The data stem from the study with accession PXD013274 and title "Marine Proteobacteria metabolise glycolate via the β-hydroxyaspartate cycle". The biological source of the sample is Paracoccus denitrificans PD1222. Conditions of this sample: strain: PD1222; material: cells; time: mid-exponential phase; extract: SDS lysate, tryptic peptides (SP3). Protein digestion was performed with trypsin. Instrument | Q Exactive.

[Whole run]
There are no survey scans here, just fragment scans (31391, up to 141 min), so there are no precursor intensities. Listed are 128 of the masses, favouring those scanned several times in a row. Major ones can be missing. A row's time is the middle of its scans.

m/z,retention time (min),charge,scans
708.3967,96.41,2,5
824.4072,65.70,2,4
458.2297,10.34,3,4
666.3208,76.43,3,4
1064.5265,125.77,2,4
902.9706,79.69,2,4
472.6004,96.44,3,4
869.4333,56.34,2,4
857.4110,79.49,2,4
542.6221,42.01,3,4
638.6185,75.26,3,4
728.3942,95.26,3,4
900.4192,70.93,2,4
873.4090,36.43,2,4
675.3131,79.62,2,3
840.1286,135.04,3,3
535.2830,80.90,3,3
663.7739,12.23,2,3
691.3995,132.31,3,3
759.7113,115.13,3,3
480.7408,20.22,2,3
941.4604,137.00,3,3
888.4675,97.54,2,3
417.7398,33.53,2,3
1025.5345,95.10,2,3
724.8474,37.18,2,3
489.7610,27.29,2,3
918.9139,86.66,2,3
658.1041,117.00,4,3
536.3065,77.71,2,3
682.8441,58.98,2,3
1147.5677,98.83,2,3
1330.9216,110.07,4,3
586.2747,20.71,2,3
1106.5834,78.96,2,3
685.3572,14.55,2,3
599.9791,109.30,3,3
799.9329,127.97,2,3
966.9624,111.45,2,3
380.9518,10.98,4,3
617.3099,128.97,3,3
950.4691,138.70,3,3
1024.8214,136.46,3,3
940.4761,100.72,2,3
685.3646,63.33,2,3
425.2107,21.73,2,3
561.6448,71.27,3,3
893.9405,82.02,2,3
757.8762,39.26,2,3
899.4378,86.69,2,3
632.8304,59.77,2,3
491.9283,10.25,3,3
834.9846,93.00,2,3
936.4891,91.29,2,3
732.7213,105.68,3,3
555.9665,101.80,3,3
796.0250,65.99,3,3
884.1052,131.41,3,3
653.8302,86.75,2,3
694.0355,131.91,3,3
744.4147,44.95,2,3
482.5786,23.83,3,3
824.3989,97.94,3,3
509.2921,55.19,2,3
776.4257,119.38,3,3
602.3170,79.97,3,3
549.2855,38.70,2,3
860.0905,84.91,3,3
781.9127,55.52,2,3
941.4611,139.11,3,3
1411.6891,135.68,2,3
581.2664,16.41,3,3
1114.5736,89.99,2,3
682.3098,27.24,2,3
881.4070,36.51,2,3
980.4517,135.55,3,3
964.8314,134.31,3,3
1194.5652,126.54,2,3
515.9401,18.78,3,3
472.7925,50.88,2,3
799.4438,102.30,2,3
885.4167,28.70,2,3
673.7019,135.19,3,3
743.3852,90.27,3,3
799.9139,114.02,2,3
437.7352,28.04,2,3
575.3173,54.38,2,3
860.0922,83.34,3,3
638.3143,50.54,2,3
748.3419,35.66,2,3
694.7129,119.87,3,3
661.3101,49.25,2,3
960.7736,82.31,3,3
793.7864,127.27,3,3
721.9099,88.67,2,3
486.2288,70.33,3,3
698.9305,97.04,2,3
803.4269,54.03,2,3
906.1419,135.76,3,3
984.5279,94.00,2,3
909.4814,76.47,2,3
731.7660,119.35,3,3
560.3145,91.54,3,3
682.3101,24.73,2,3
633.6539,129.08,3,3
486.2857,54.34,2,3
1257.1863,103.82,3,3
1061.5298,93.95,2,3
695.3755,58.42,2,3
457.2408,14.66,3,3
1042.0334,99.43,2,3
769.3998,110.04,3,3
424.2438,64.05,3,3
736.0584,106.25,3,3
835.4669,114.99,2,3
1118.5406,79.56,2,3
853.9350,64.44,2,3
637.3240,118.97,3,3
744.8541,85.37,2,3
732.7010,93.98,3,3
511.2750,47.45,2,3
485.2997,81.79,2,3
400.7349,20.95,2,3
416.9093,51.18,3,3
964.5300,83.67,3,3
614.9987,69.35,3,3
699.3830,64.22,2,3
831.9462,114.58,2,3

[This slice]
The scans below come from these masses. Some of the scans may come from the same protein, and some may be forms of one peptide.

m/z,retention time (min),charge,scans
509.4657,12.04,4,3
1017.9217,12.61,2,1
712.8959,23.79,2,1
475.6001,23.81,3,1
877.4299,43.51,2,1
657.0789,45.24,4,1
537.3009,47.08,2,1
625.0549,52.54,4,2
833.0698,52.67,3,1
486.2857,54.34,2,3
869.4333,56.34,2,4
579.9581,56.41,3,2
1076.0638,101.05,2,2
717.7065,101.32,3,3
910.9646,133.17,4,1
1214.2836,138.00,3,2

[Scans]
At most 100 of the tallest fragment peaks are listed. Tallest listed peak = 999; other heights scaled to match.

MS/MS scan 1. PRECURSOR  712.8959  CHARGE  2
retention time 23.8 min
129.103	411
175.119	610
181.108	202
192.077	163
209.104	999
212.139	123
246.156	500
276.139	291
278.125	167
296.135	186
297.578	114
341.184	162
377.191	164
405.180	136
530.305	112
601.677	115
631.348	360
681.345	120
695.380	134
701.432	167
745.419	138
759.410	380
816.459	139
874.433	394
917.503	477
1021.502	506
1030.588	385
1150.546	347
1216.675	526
Matched peaks:
* 175.119 = y(1)
* 246.156 = y(2)
* 745.419 = y(6)
* 816.459 = y(7)
* 917.503 = y(8)
* 1030.588 = y(9)
* 209.104 = b(2)
* 296.135 = b(3)
* 278.125 = b(3)-H2O
* 377.191 = b(4)-H2O
* 181.108 = a(2)
First choice: AHSVLTAKEIEAR
Estimated confidence: 0.99

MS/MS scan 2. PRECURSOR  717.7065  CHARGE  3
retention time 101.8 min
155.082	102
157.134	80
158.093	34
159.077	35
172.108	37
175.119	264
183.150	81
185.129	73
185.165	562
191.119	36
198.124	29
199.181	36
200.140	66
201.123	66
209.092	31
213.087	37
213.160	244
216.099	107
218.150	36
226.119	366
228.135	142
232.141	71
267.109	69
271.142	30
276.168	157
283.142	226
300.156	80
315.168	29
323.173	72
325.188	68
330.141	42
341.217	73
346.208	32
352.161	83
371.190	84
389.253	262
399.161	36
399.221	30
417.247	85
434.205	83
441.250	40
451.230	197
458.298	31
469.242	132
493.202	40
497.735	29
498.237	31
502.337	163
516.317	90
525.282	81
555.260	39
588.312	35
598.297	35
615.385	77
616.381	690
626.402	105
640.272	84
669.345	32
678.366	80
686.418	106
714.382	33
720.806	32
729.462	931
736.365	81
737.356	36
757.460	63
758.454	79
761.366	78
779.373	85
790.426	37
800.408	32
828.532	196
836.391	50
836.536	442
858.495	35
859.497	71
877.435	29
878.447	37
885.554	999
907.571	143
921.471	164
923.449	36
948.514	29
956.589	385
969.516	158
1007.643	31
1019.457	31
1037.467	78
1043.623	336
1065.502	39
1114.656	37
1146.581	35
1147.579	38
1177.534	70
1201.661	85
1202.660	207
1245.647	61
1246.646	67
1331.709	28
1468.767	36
Matched peaks:
* 175.119 = y(1)
* 276.168 = y(2)
* 389.253 = y(3)
* 502.337 = y(4)
* 616.381 = y(5)
* 729.462 = y(6)
* 828.532 = y(7)
* 885.554 = y(8)
* 956.589 = y(9)
* 1043.623 = y(10)
* 1114.656 = y(11)
* 155.082 = b(2)
* 283.142 = b(3)
* 469.242 = b(5)
* 779.373 = b(7)
* 836.391 = b(8)
* 1037.467 = b(10)
* 158.093 = y(1)-NH3
* 678.366 = y(14)-NH3++
* 352.161 = b(4)-H2O
* 451.230 = b(5)-H2O
* 598.297 = b(6)-H2O
* 761.366 = b(7)-H2O
* 1019.457 = b(10)-H2O
* 1177.534 = b(12)-H2O
* 441.250 = a(5)
* 159.077 = int(AS)
* 185.165 = int(VI-CO)
* 198.124 = int(PQ-CO)
* 200.140 = int(IN-CO)
* 213.160 = int(VI)
* 216.099 = int(QS)
* 226.119 = int(PQ)
* 228.135 = int(IN)
* 315.168 = int(QSV)
* 330.141 = int(GSNA)
* 341.217 = int(INI)
First choice: GPQSVFYGSNASAGVINIITR
Estimated confidence: 0.90

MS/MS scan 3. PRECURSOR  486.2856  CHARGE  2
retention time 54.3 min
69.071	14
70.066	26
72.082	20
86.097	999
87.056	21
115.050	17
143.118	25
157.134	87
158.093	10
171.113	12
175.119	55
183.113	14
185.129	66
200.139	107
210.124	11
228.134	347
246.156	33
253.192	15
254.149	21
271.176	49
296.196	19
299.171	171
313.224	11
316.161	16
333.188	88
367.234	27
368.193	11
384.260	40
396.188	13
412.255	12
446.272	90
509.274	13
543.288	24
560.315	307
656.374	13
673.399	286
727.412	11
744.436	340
Matched peaks:
* 175.119 = y(1)
* 246.156 = y(2)
* 333.188 = y(3)
* 446.272 = y(4)
* 560.315 = y(5)
* 673.399 = y(6)
* 744.436 = y(7)
* 115.050 = b(2)
* 228.134 = b(3)
* 299.171 = b(4)
* 412.255 = b(5)
* 158.093 = y(1)-NH3
* 316.161 = y(3)-NH3
* 543.288 = y(5)-NH3
* 656.374 = y(6)-NH3
* 727.412 = y(7)-NH3
* 210.124 = b(3)-H2O
* 509.274 = b(6)-NH3
* 87.056 = a(2)
* 200.139 = a(3)
* 271.176 = a(4)
* 384.260 = a(5)
* 143.118 = int(GI-CO)
* 157.134 = int(IA-CO)
* 171.113 = int(GI)
* 185.129 = int(IA)
* 86.097 = imm(L/I)
First choice: GGIALNLSAR
Estimated confidence: 0.99

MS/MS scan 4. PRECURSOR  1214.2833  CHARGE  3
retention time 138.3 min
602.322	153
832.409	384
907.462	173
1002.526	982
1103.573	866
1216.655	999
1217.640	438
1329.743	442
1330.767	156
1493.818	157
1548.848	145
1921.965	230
Matched peaks:
* 602.322 = y(5)
* 832.409 = y(7)
* 1002.526 = y(9)
* 1103.573 = y(10)
* 1216.655 = y(11)
* 1329.743 = y(12)
* 1921.965 = y(18)
* 907.462 = b(9)
First choice: GAEANHTLILIDGIEATGGADEYILTGLETANIER
Estimated confidence: 0.60
Other candidates: anything else, 0.40

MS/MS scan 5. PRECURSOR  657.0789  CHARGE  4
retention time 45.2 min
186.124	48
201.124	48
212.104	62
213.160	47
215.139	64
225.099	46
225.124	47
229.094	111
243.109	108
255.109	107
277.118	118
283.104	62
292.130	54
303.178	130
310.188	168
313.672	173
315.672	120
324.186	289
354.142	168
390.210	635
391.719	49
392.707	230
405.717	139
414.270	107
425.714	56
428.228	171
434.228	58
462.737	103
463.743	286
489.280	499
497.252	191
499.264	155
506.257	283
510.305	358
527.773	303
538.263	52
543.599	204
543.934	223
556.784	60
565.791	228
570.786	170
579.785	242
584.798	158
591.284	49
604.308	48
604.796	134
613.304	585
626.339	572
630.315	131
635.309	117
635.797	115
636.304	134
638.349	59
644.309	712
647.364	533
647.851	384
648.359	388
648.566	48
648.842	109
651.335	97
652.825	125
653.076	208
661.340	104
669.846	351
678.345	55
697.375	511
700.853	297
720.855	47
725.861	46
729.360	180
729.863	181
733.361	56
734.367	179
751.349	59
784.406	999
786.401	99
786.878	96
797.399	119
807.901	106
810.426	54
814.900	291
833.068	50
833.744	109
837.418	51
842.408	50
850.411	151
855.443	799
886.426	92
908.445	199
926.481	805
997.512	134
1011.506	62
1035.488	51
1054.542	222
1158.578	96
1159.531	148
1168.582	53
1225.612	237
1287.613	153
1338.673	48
Matched peaks:
* 303.178 = y(2)
* 390.210 = y(3)
* 489.280 = y(4)
* 626.339 = y(5)
* 313.672 = y(5)++
* 697.375 = y(6)
* 784.406 = y(7)
* 392.707 = y(7)++
* 855.443 = y(8)
* 428.228 = y(8)++
* 926.481 = y(9)
* 463.743 = y(9)++
* 997.512 = y(10)
* 499.264 = y(10)++
* 1054.542 = y(11)
* 527.773 = y(11)++
* 1168.582 = y(12)
* 584.798 = y(12)++
* 1225.612 = y(13)
* 613.304 = y(13)++
* 1338.673 = y(14)
* 669.846 = y(14)++
* 734.367 = y(15)++
* 807.901 = y(16)++
* 908.445 = y(19)++
* 833.068 = y(26)+++
* 186.124 = b(2)
* 510.305 = b(6)
* 647.364 = b(7)
* 324.186 = b(7)++
* 810.426 = b(8)
* 405.717 = b(8)++
* 434.228 = b(9)++
* 462.737 = b(10)++
* 1011.506 = b(11)
* 506.257 = b(11)++
* 1158.578 = b(12)
* 579.785 = b(12)++
* 1287.613 = b(13)
* 644.309 = b(13)++
* 700.853 = b(14)++
* 729.360 = b(15)++
* 814.900 = b(17)++
* 543.599 = b(17)+++
* 850.411 = b(18)++
* 604.308 = y(13)-H2O++
* 604.796 = y(13)-NH3++
* 661.340 = y(14)-NH3++
* 725.861 = y(15)-NH3++
* 842.408 = y(17)-H2O++
* 315.672 = b(7)-NH3++
* 425.714 = b(9)-NH3++
* 497.252 = b(11)-H2O++
* 570.786 = b(12)-H2O++
* 635.309 = b(13)-H2O++
* 635.797 = b(13)-NH3++
* 720.855 = b(15)-NH3++
* 652.825 = p-NH3++++
* 212.104 = int(GGP)
* 229.094 = int(GNG)
* 243.109 = int(NGA)
* 277.118 = int(FE)
* 292.130 = int(GSF)
* 543.934 = b(17)+++ isotope
* 636.304 = b(13)-NH3++ isotope
* 653.076 = p-NH3++++ isotope
* 729.863 = b(15)++ isotope
First choice: KGGPGLHYGGSFELGNGAAASAHVSQR
Estimated confidence: 0.99

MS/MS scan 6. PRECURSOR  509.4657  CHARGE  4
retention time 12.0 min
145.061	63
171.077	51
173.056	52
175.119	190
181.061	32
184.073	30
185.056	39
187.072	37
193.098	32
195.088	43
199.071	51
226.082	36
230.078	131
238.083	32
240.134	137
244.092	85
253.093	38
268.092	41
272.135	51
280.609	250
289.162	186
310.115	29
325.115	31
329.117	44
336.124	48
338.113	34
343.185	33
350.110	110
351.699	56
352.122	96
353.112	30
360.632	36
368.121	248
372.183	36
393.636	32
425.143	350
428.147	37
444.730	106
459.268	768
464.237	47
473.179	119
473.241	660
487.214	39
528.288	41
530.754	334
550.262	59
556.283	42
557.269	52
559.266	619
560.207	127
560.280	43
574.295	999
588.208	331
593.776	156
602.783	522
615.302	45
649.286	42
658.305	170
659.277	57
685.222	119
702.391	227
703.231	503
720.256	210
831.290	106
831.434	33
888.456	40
Matched peaks:
* 175.119 = y(1)
* 289.162 = y(2)
* 459.268 = y(4)
* 574.295 = y(5)
* 702.391 = y(6)
* 351.699 = y(6)++
* 831.434 = y(7)
* 888.456 = y(8)
* 444.730 = y(8)++
* 473.241 = y(9)++
* 530.754 = y(10)++
* 559.266 = y(11)++
* 602.783 = y(12)++
* 368.121 = b(3)
* 425.143 = b(4)
* 588.208 = b(5)
* 703.231 = b(6)
* 352.122 = b(6)++
* 831.290 = b(7)
* 272.135 = y(2)-NH3
* 556.283 = y(5)-H2O
* 557.269 = y(5)-NH3
* 343.185 = y(6)-NH3++
* 464.237 = y(9)-H2O++
* 550.262 = y(11)-H2O++
* 593.776 = y(12)-H2O++
* 658.305 = y(13)-NH3++
* 350.110 = b(3)-H2O
* 685.222 = b(6)-H2O
* 145.061 = int(SG)
* 173.056 = int(GD)
* 187.072 = int(GE)
* 195.088 = int(HG)
* 230.078 = int(GDG)
* 244.092 = int(DQ)
* 253.093 = int(DH)
* 310.115 = int(DHG)
* 473.179 = int(DHGY)
First choice: DDHGYDQSGDGGEKDGINR
Estimated confidence: 0.99

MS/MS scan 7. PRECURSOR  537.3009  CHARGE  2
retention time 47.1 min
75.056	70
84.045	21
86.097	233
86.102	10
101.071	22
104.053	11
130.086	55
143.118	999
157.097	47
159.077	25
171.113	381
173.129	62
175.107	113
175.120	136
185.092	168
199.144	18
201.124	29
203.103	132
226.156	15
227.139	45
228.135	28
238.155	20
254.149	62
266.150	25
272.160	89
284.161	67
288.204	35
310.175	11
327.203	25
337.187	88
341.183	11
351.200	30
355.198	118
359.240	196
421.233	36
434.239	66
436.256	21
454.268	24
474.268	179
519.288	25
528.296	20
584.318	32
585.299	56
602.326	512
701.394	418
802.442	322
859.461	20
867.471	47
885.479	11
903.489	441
Matched peaks:
* 175.120 = y(1)
* 288.204 = y(2)
* 359.240 = y(3)
* 474.268 = y(4)
* 602.326 = y(5)
* 701.394 = y(6)
* 351.200 = y(6)++
* 802.442 = y(7)
* 903.489 = y(8)
* 171.113 = b(2)
* 272.160 = b(3)
* 584.318 = y(5)-H2O
* 585.299 = y(5)-NH3
* 885.479 = y(8)-H2O
* 254.149 = b(3)-H2O
* 355.198 = b(4)-H2O
* 454.268 = b(5)-H2O
* 143.118 = a(2)
* 528.296 = p-H2O++
* 173.129 = int(TV-CO)
* 175.107 = int(TT-CO)
* 185.092 = int(TT-H2O)
* 201.124 = int(TV)
* 203.103 = int(TT)
* 228.135 = int(VQ)
* 84.045 = imm(Q-NH3)
* 86.097 = imm(L/I)
* 101.071 = imm(Q)
First choice: GITTVQDALR
Estimated confidence: 0.99

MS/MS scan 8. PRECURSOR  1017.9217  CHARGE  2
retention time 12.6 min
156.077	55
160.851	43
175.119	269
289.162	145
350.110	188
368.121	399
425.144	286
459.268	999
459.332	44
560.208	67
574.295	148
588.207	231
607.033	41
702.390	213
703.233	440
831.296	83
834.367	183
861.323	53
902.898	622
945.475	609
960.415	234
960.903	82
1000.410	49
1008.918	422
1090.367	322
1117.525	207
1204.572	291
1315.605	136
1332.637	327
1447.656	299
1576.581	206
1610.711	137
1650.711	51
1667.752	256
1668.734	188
The same neutral mass as scan 6, in a different charge state. Shared peaks include that scan's b(5), b(6), b(7), y(1), y(2), y(4), y(5) and y(6).
Matched peaks:
* 175.119 = y(1)
* 289.162 = y(2)
* 459.268 = y(4)
* 574.295 = y(5)
* 702.390 = y(6)
* 945.475 = y(9)
* 1117.525 = y(11)
* 1204.572 = y(12)
* 1447.656 = y(14)
* 1610.711 = y(15)
* 834.367 = y(16)++
* 902.898 = y(17)++
* 960.415 = y(18)++
* 368.121 = b(3)
* 425.144 = b(4)
* 588.207 = b(5)
* 703.233 = b(6)
* 831.296 = b(7)
* 1090.367 = b(10)
* 1576.581 = b(15)
* 1315.605 = y(13)-NH3
* 1650.711 = y(16)-NH3
* 350.110 = b(3)-H2O
* 560.208 = a(5)
* 1008.918 = p-H2O++
First choice: DDHGYDQSGDGGEKDGINR
Estimated confidence: 0.99

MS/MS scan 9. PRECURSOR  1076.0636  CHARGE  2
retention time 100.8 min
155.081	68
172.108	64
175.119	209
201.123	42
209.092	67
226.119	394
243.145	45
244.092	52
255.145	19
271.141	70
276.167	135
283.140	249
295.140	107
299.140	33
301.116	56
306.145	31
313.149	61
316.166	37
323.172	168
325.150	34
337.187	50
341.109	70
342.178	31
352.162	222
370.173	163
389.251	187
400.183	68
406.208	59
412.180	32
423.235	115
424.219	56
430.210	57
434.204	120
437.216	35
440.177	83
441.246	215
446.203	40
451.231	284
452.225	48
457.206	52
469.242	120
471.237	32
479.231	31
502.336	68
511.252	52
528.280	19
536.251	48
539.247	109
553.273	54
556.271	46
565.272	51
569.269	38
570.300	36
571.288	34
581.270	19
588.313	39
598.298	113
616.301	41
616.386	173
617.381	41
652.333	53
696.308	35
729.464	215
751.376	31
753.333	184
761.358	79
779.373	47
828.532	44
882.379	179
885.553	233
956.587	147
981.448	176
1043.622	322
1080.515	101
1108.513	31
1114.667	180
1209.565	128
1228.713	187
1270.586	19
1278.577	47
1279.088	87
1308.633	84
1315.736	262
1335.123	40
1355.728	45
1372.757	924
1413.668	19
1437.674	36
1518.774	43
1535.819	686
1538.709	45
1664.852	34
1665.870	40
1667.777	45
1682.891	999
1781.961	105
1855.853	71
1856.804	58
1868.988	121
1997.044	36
Same neutral mass as scan 2, at another charge. The peaks in common include scan 2's y(3), y(4), y(6), y(7), y(8), y(9), y(10) and y(11).
Matched peaks:
* 175.119 = y(1)
* 276.167 = y(2)
* 389.251 = y(3)
* 502.336 = y(4)
* 729.464 = y(6)
* 828.532 = y(7)
* 885.553 = y(8)
* 956.587 = y(9)
* 1043.622 = y(10)
* 1114.667 = y(11)
* 1228.713 = y(12)
* 1315.736 = y(13)
* 1372.757 = y(14)
* 1535.819 = y(15)
* 1682.891 = y(16)
* 1781.961 = y(17)
* 1868.988 = y(18)
* 1997.044 = y(19)
* 155.081 = b(2)
* 283.140 = b(3)
* 370.173 = b(4)
* 469.242 = b(5)
* 779.373 = b(7)
* 1108.513 = b(11)
* 1355.728 = y(14)-NH3
* 1665.870 = y(16)-NH3
* 352.162 = b(4)-H2O
* 451.231 = b(5)-H2O
* 598.298 = b(6)-H2O
* 761.358 = b(7)-H2O
* 255.145 = a(3)
* 342.178 = a(4)
* 441.246 = a(5)
* 751.376 = a(7)
* 226.119 = int(PQ)
* 295.140 = int(PQS-H2O)
* 313.149 = int(PQS)
First choice: GPQSVFYGSNASAGVINIITR
Estimated confidence: 0.99
Apparently also in the isolation window: VGNEGVITVEENKGMETEVEVVEGMQFDR (3+, m/z 1075.51): b(3) 271.141, b(4) 400.183, y(3) 437.216, b(5) 457.206, b(6) 556.271, y(4) 565.272, y(6) 753.333, y(7) 882.379, y(8) 981.448, y(9) 1080.515, y(10) 1209.565, y(11) 1308.633, y(12) 1437.674, y(13) 1538.709

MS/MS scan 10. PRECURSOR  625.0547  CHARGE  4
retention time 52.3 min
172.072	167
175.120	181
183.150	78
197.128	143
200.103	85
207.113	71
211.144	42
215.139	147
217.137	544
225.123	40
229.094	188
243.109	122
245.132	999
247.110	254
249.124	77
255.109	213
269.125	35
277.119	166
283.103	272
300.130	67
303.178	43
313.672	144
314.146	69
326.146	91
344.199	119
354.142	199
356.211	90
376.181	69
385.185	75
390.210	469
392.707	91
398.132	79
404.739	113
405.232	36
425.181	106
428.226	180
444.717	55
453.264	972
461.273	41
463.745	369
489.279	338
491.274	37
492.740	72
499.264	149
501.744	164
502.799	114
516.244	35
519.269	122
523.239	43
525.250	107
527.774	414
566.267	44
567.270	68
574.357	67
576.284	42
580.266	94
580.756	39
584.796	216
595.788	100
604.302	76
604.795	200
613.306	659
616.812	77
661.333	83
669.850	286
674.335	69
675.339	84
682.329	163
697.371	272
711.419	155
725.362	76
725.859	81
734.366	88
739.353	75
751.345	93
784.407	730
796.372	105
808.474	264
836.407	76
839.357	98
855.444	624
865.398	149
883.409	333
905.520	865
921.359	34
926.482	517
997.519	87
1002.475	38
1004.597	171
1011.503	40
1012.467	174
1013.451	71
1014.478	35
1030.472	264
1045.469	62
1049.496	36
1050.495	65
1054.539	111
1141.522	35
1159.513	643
Against scan 5, the neutral mass is about 128.10 Da lighter. The peaks in common include scan 5's y(10), y(10)++, y(11), y(11)++, y(12)++, y(13)++, y(14)++ and y(15)++. Shifted by that mass: that scan's b(7) to 519.269 (b(6) here), b(8) to 682.329 (b(7) here), b(11) to 883.409 (b(10) here), b(12) to 1030.472 (b(11) here), b(13) to 1159.513 (b(12) here).
Matched peaks:
* 175.120 = y(1)
* 303.178 = y(2)
* 390.210 = y(3)
* 489.279 = y(4)
* 313.672 = y(5)++
* 697.371 = y(6)
* 784.407 = y(7)
* 392.707 = y(7)++
* 855.444 = y(8)
* 428.226 = y(8)++
* 926.482 = y(9)
* 463.745 = y(9)++
* 997.519 = y(10)
* 499.264 = y(10)++
* 1054.539 = y(11)
* 527.774 = y(11)++
* 584.796 = y(12)++
* 613.306 = y(13)++
* 669.850 = y(14)++
* 734.366 = y(15)++
* 269.125 = b(4)
* 519.269 = b(6)
* 682.329 = b(7)
* 739.353 = b(8)
* 796.372 = b(9)
* 883.409 = b(10)
* 1030.472 = b(11)
* 1159.513 = b(12)
* 580.266 = b(12)++
* 576.284 = y(12)-NH3++
* 604.302 = y(13)-H2O++
* 604.795 = y(13)-NH3++
* 661.333 = y(14)-NH3++
* 725.362 = y(15)-H2O++
* 725.859 = y(15)-NH3++
* 1049.496 = y(21)-H2O++
* 865.398 = b(10)-H2O
* 1012.467 = b(11)-H2O
* 491.274 = a(6)
* 1002.475 = a(11)
* 172.072 = int(GN)
* 200.103 = int(GAA)
* 229.094 = int(GNG)
* 243.109 = int(NGA)
* 249.124 = int(FE-CO)
* 277.119 = int(FE)
* 300.130 = int(GNGA)
* 314.146 = int(NGAA)
First choice: GGPGLHYGGSFELGNGAAASAHVSQR
Estimated confidence: 0.99
Apparently also in the isolation window: IMVPPHIGVGTK (2+, m/z 624.86): b(2) 245.132, b(3) 344.199, y(5) 461.273, y(6) 574.357, y(7) 711.419, y(8) 808.474, y(9) 905.520

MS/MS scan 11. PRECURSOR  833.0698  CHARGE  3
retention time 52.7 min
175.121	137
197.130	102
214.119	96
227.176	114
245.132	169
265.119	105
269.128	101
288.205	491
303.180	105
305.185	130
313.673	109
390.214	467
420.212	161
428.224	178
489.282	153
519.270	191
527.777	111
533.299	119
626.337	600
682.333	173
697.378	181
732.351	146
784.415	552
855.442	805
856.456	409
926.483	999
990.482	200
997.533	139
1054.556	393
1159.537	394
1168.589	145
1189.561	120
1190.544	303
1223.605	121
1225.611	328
Same neutral mass as scan 10, in a different charge state and at about the same time. Shared peaks include scan 10's y(6), y(7), y(8), y(8)++, y(9), y(10), y(11) and y(11)++.
Matched peaks:
* 175.121 = y(1)
* 303.180 = y(2)
* 390.214 = y(3)
* 489.282 = y(4)
* 626.337 = y(5)
* 313.673 = y(5)++
* 697.378 = y(6)
* 784.415 = y(7)
* 855.442 = y(8)
* 428.224 = y(8)++
* 926.483 = y(9)
* 997.533 = y(10)
* 1054.556 = y(11)
* 527.777 = y(11)++
* 1168.589 = y(12)
* 1225.611 = y(13)
* 269.128 = b(4)
* 519.270 = b(6)
* 682.333 = b(7)
* 1159.537 = b(12)
* 214.119 = int(AAA)
First choice: GGPGLHYGGSFELGNGAAASAHVSQR
Estimated confidence: 0.99

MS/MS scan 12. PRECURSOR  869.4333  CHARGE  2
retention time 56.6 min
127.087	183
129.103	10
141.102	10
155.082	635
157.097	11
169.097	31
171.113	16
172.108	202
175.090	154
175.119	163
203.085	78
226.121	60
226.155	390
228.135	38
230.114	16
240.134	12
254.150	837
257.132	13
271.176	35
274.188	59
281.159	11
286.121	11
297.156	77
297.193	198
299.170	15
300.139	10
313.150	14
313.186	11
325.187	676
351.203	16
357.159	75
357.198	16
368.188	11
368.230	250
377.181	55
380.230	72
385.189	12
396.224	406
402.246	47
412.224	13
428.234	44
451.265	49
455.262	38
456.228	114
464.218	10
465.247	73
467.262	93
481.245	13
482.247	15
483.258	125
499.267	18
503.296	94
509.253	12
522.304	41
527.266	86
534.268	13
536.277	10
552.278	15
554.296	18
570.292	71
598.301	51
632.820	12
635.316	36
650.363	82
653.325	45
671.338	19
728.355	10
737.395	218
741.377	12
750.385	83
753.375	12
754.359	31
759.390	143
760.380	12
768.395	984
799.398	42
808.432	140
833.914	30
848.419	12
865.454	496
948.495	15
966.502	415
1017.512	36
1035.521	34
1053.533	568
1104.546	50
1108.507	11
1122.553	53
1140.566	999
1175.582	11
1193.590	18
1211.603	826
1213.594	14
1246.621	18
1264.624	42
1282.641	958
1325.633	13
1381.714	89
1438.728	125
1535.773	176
Matched peaks:
* 175.119 = y(1)
* 274.188 = y(2)
* 402.246 = y(3)
* 503.296 = y(4)
* 650.363 = y(5)
* 737.395 = y(6)
* 808.432 = y(7)
* 865.454 = y(8)
* 966.502 = y(9)
* 1053.533 = y(10)
* 1140.566 = y(11)
* 1211.603 = y(12)
* 1282.641 = y(13)
* 1381.714 = y(14)
* 1438.728 = y(15)
* 1535.773 = y(16)
* 768.395 = y(16)++
* 833.914 = y(17)++
* 203.085 = b(2)
* 300.139 = b(3)
* 357.159 = b(4)
* 456.228 = b(5)
* 527.266 = b(6)
* 598.301 = b(7)
* 848.419 = y(8)-NH3
* 948.495 = y(9)-H2O
* 1035.521 = y(10)-H2O
* 1122.553 = y(11)-H2O
* 1193.590 = y(12)-H2O
* 1264.624 = y(13)-H2O
* 632.820 = y(13)-H2O++
* 759.390 = y(16)-H2O++
* 509.253 = b(6)-H2O
* 754.359 = b(9)-H2O
* 175.090 = a(2)
* 428.234 = a(5)
* 499.267 = a(6)
* 127.087 = int(PG-CO)
* 129.103 = int(GV-CO)
* 155.082 = int(PG)
* 157.097 = int(GV)
* 171.113 = int(VA)
* 228.135 = int(QV)
* 230.114 = int(TQ)
* 254.150 = int(PGV)
* 286.121 = int(MPG)
* 299.170 = int(GVAA)
* 325.187 = int(PGVA)
* 377.181 = int(FTQ)
* 385.189 = int(MPGV)
* 396.224 = int(PGVAA)
* 464.218 = int(SFTQ)
* 483.258 = int(PGVAAS)
First choice: AMPGVAASSTGASFTQVR
Estimated confidence: 0.99

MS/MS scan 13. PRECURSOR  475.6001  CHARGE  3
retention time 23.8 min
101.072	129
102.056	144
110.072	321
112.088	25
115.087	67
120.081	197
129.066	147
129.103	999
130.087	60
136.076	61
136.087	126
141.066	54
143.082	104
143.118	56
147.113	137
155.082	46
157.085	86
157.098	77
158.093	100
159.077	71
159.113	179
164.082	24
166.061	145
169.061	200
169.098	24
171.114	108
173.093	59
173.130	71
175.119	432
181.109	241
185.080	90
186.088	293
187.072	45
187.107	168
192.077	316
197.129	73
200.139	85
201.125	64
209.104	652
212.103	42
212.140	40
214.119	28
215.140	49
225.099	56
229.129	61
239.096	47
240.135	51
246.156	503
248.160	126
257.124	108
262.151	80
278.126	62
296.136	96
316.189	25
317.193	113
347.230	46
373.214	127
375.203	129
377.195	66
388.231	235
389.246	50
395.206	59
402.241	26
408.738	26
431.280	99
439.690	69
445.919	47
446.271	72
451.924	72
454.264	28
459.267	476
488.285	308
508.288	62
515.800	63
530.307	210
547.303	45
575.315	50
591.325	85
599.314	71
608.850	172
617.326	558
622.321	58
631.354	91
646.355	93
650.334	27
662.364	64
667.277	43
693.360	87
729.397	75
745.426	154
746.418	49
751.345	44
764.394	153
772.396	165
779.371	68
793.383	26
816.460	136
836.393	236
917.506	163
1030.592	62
The same neutral mass as scan 1, in a different charge state and at about the same time. The peaks in common include that scan's b(2), b(3), y(1), y(2), y(6), y(7), y(8) and y(9).
Matched peaks:
* 175.119 = y(1)
* 246.156 = y(2)
* 375.203 = y(3)
* 488.285 = y(4)
* 617.326 = y(5)
* 745.426 = y(6)
* 373.214 = y(6)++
* 816.460 = y(7)
* 408.738 = y(7)++
* 917.506 = y(8)
* 1030.592 = y(9)
* 515.800 = y(9)++
* 608.850 = y(11)++
* 451.924 = y(12)+++
* 209.104 = b(2)
* 296.136 = b(3)
* 395.206 = b(4)
* 508.288 = b(5)
* 158.093 = y(1)-NH3
* 229.129 = y(2)-NH3
* 599.314 = y(5)-H2O
* 278.126 = b(3)-H2O
* 377.195 = b(4)-H2O
* 591.325 = b(6)-H2O
* 662.364 = b(7)-H2O
* 181.109 = a(2)
* 102.056 = imm(E)
* 110.072 = imm(H)
* 112.088 = imm(R-NH3)
First choice: AHSVLTAKEIEAR
Estimated confidence: 0.99
Apparently also in the isolation window: M(ox)KEFDQTAAAAAR (3+, m/z 475.90): y(3) 317.193, y(4) 388.231, y(5) 459.267, y(6) 530.307, y(7) 631.354, b(5) 667.277

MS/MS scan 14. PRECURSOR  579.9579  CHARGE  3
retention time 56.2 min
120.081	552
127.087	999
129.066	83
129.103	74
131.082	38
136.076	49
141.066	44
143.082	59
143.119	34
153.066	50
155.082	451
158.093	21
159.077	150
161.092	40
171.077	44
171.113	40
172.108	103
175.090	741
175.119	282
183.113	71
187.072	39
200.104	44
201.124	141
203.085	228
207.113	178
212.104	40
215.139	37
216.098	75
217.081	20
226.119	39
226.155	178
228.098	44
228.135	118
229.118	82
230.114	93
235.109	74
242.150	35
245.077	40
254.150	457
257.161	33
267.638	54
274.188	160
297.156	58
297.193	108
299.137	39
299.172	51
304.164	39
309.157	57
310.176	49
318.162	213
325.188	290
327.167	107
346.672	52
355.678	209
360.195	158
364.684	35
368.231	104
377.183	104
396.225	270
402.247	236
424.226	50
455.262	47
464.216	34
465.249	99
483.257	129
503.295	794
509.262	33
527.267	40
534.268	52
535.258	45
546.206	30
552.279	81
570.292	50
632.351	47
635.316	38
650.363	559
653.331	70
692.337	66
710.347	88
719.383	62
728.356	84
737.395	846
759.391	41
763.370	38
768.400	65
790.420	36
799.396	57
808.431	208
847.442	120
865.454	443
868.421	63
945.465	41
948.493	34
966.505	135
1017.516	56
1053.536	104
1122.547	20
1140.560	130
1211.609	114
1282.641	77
The same neutral mass as scan 12, at another charge and at about the same time. Shared peaks include scan 12's y(7), y(8), y(9), y(10), y(11), y(12), y(13) and y(16)++.
Matched peaks:
* 175.119 = y(1)
* 274.188 = y(2)
* 402.247 = y(3)
* 503.295 = y(4)
* 650.363 = y(5)
* 737.395 = y(6)
* 808.431 = y(7)
* 865.454 = y(8)
* 966.505 = y(9)
* 1053.536 = y(10)
* 1140.560 = y(11)
* 1211.609 = y(12)
* 1282.641 = y(13)
* 768.400 = y(16)++
* 203.085 = b(2)
* 527.267 = b(6)
* 158.093 = y(1)-NH3
* 257.161 = y(2)-NH3
* 632.351 = y(5)-H2O
* 719.383 = y(6)-H2O
* 360.195 = y(6)-H2O++
* 790.420 = y(7)-H2O
* 847.442 = y(8)-H2O
* 424.226 = y(8)-H2O++
* 948.493 = y(9)-H2O
* 1122.547 = y(11)-H2O
* 759.391 = y(16)-H2O++
* 175.090 = a(2)
* 127.087 = int(PG-CO)
* 129.066 = int(GA)
* 131.082 = int(AS-CO)
* 141.066 = int(AS-H2O)
* 143.082 = int(AA)
* 143.119 = int(VA-CO)
* 155.082 = int(PG)
* 159.077 = int(AS)
* 171.113 = int(VA)
* 207.113 = int(SF-CO)
* 212.104 = int(TQ-H2O)
* 216.098 = int(GAS)
* 228.135 = int(QV)
* 230.114 = int(TQ)
* 235.109 = int(SF)
* 242.150 = int(VAA)
* 254.150 = int(PGV)
* 299.172 = int(GVAA)
* 325.188 = int(PGVA)
* 377.183 = int(FTQ)
* 396.225 = int(PGVAA)
* 464.216 = int(SFTQ)
* 483.257 = int(PGVAAS)
* 120.081 = imm(F)
First choice: AMPGVAASSTGASFTQVR
Estimated confidence: 0.99

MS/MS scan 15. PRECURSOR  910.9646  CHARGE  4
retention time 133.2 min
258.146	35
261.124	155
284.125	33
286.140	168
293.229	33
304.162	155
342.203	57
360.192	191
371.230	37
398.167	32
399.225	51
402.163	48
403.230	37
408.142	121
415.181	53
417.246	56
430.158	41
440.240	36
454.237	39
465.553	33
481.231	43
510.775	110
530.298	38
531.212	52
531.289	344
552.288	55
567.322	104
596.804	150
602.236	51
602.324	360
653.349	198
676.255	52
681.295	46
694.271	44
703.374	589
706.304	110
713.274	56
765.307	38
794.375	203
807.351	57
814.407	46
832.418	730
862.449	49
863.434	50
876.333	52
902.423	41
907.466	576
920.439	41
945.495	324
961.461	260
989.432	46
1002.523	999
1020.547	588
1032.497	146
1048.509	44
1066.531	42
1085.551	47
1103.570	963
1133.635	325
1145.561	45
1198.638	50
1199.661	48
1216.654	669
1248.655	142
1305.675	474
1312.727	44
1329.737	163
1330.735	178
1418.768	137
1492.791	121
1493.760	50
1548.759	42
Matched peaks:
* 304.162 = y(2)
* 417.246 = y(3)
* 531.289 = y(4)
* 602.324 = y(5)
* 703.374 = y(6)
* 832.418 = y(7)
* 945.495 = y(8)
* 1002.523 = y(9)
* 1103.570 = y(10)
* 552.288 = y(10)++
* 1216.654 = y(11)
* 1329.737 = y(12)
* 1492.791 = y(13)
* 681.295 = b(7)
* 794.375 = b(8)
* 907.466 = b(9)
* 454.237 = b(9)++
* 1020.547 = b(10)
* 510.775 = b(10)++
* 1133.635 = b(11)
* 567.322 = b(11)++
* 1248.655 = b(12)
* 1305.675 = b(13)
* 653.349 = b(13)++
* 1418.768 = b(14)
* 814.407 = y(7)-H2O
* 1085.551 = y(10)-H2O
* 1198.638 = y(11)-H2O
* 1312.727 = y(12)-NH3
* 286.140 = int(IDG)
* 342.203 = int(LID)
* 399.225 = int(LIDG)
* 408.142 = int(DEY)
* 415.181 = int(DGIE)
* 1330.735 = y(12) isotope
First choice: GAEANHTLILIDGIEATGGADEYILTGLETANIER
Estimated confidence: 0.99

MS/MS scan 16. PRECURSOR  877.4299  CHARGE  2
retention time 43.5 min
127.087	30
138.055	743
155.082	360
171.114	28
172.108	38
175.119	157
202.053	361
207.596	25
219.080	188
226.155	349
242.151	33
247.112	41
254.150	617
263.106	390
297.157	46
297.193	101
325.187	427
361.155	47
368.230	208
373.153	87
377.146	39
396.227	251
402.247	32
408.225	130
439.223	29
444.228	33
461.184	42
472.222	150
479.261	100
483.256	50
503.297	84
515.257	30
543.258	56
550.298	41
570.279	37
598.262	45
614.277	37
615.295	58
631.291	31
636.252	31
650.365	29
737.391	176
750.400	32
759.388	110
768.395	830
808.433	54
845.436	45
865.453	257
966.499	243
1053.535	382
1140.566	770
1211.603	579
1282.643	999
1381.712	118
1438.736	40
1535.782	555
Compared with scan 12, the neutral mass is about 15.99 Da heavier. The peaks in common include that scan's y(10), y(11), y(12), y(13), y(14), y(15), y(16) and y(16)++. Moved by the same mass: scan 12's b(2) to 219.080, b(4) to 373.153, b(5) to 472.222, b(6) to 543.258.
Matched peaks:
* 175.119 = y(1)
* 402.247 = y(3)
* 503.297 = y(4)
* 650.365 = y(5)
* 737.391 = y(6)
* 808.433 = y(7)
* 865.453 = y(8)
* 966.499 = y(9)
* 1053.535 = y(10)
* 1140.566 = y(11)
* 1211.603 = y(12)
* 1282.643 = y(13)
* 1381.712 = y(14)
* 1438.736 = y(15)
* 1535.782 = y(16)
* 768.395 = y(16)++
* 219.080 = b(2)
* 373.153 = b(4)
* 472.222 = b(5)
* 543.258 = b(6)
* 759.388 = y(16)-H2O++
* 155.082 = b(2)-CH4SO
* 408.225 = b(5)-CH4SO
* 479.261 = b(6)-CH4SO
* 550.298 = b(7)-CH4SO
* 444.228 = a(5)
* 845.436 = p-CH4SO++
* 171.114 = int(VA)
* 242.151 = int(VAA)
* 254.150 = int(PGV)
* 325.187 = int(PGVA)
* 396.227 = int(PGVAA)
* 483.256 = int(PGVAAS)
First choice: AM(ox)PGVAASSTGASFTQVR
Estimated confidence: 0.99

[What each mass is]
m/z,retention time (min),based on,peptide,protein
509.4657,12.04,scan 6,DDHGYDQSGDGGEKDGINR,TonB-dependent receptor (A1B1S5)
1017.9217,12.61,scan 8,DDHGYDQSGDGGEKDGINR,TonB-dependent receptor (A1B1S5)
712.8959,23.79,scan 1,AHSVLTAKEIEAR,TonB-dependent receptor (A1B1S5)
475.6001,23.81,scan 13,AHSVLTAKEIEAR,TonB-dependent receptor (A1B1S5)
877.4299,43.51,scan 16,AM(ox)PGVAASSTGASFTQVR,TonB-dependent receptor (A1B1S5)
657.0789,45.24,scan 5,KGGPGLHYGGSFELGNGAAASAHVSQR,TonB-dependent receptor (A1B1S5)
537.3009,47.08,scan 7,GITTVQDALR,TonB-dependent receptor (A1B1S5)
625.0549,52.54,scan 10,GGPGLHYGGSFELGNGAAASAHVSQR,TonB-dependent receptor (A1B1S5)
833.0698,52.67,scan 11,GGPGLHYGGSFELGNGAAASAHVSQR,TonB-dependent receptor (A1B1S5)
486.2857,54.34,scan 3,GGIALNLSAR,TonB-dependent receptor (A1B1S5)
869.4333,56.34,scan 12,AMPGVAASSTGASFTQVR,TonB-dependent receptor (A1B1S5)
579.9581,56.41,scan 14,AMPGVAASSTGASFTQVR,TonB-dependent receptor (A1B1S5)
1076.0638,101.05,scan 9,GPQSVFYGSNASAGVINIITR,TonB-dependent receptor (A1B1S5)
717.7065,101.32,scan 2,GPQSVFYGSNASAGVINIITR,TonB-dependent receptor (A1B1S5)
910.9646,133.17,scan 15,GAEANHTLILIDGIEATGGADEYILTGLETANIER,TonB-dependent receptor (A1B1S5)
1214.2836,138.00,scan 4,GAEANHTLILIDGIEATGGADEYILTGLETANIER (uncertain),"TonB-dependent receptor (A1B1S5), if the peptide is right"

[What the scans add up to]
- Scans 1, 2, 3, 5, 6, 7, 8, 9, 10, 11, 12, 13, 14, 15 and 16: 9 peptides of TonB-dependent receptor (Pden_1368, A1B1S5). These scans cover residues 52-92, 95-129, 135-182 and 186-214 of its 627 residues. Scan 4 may belong here too.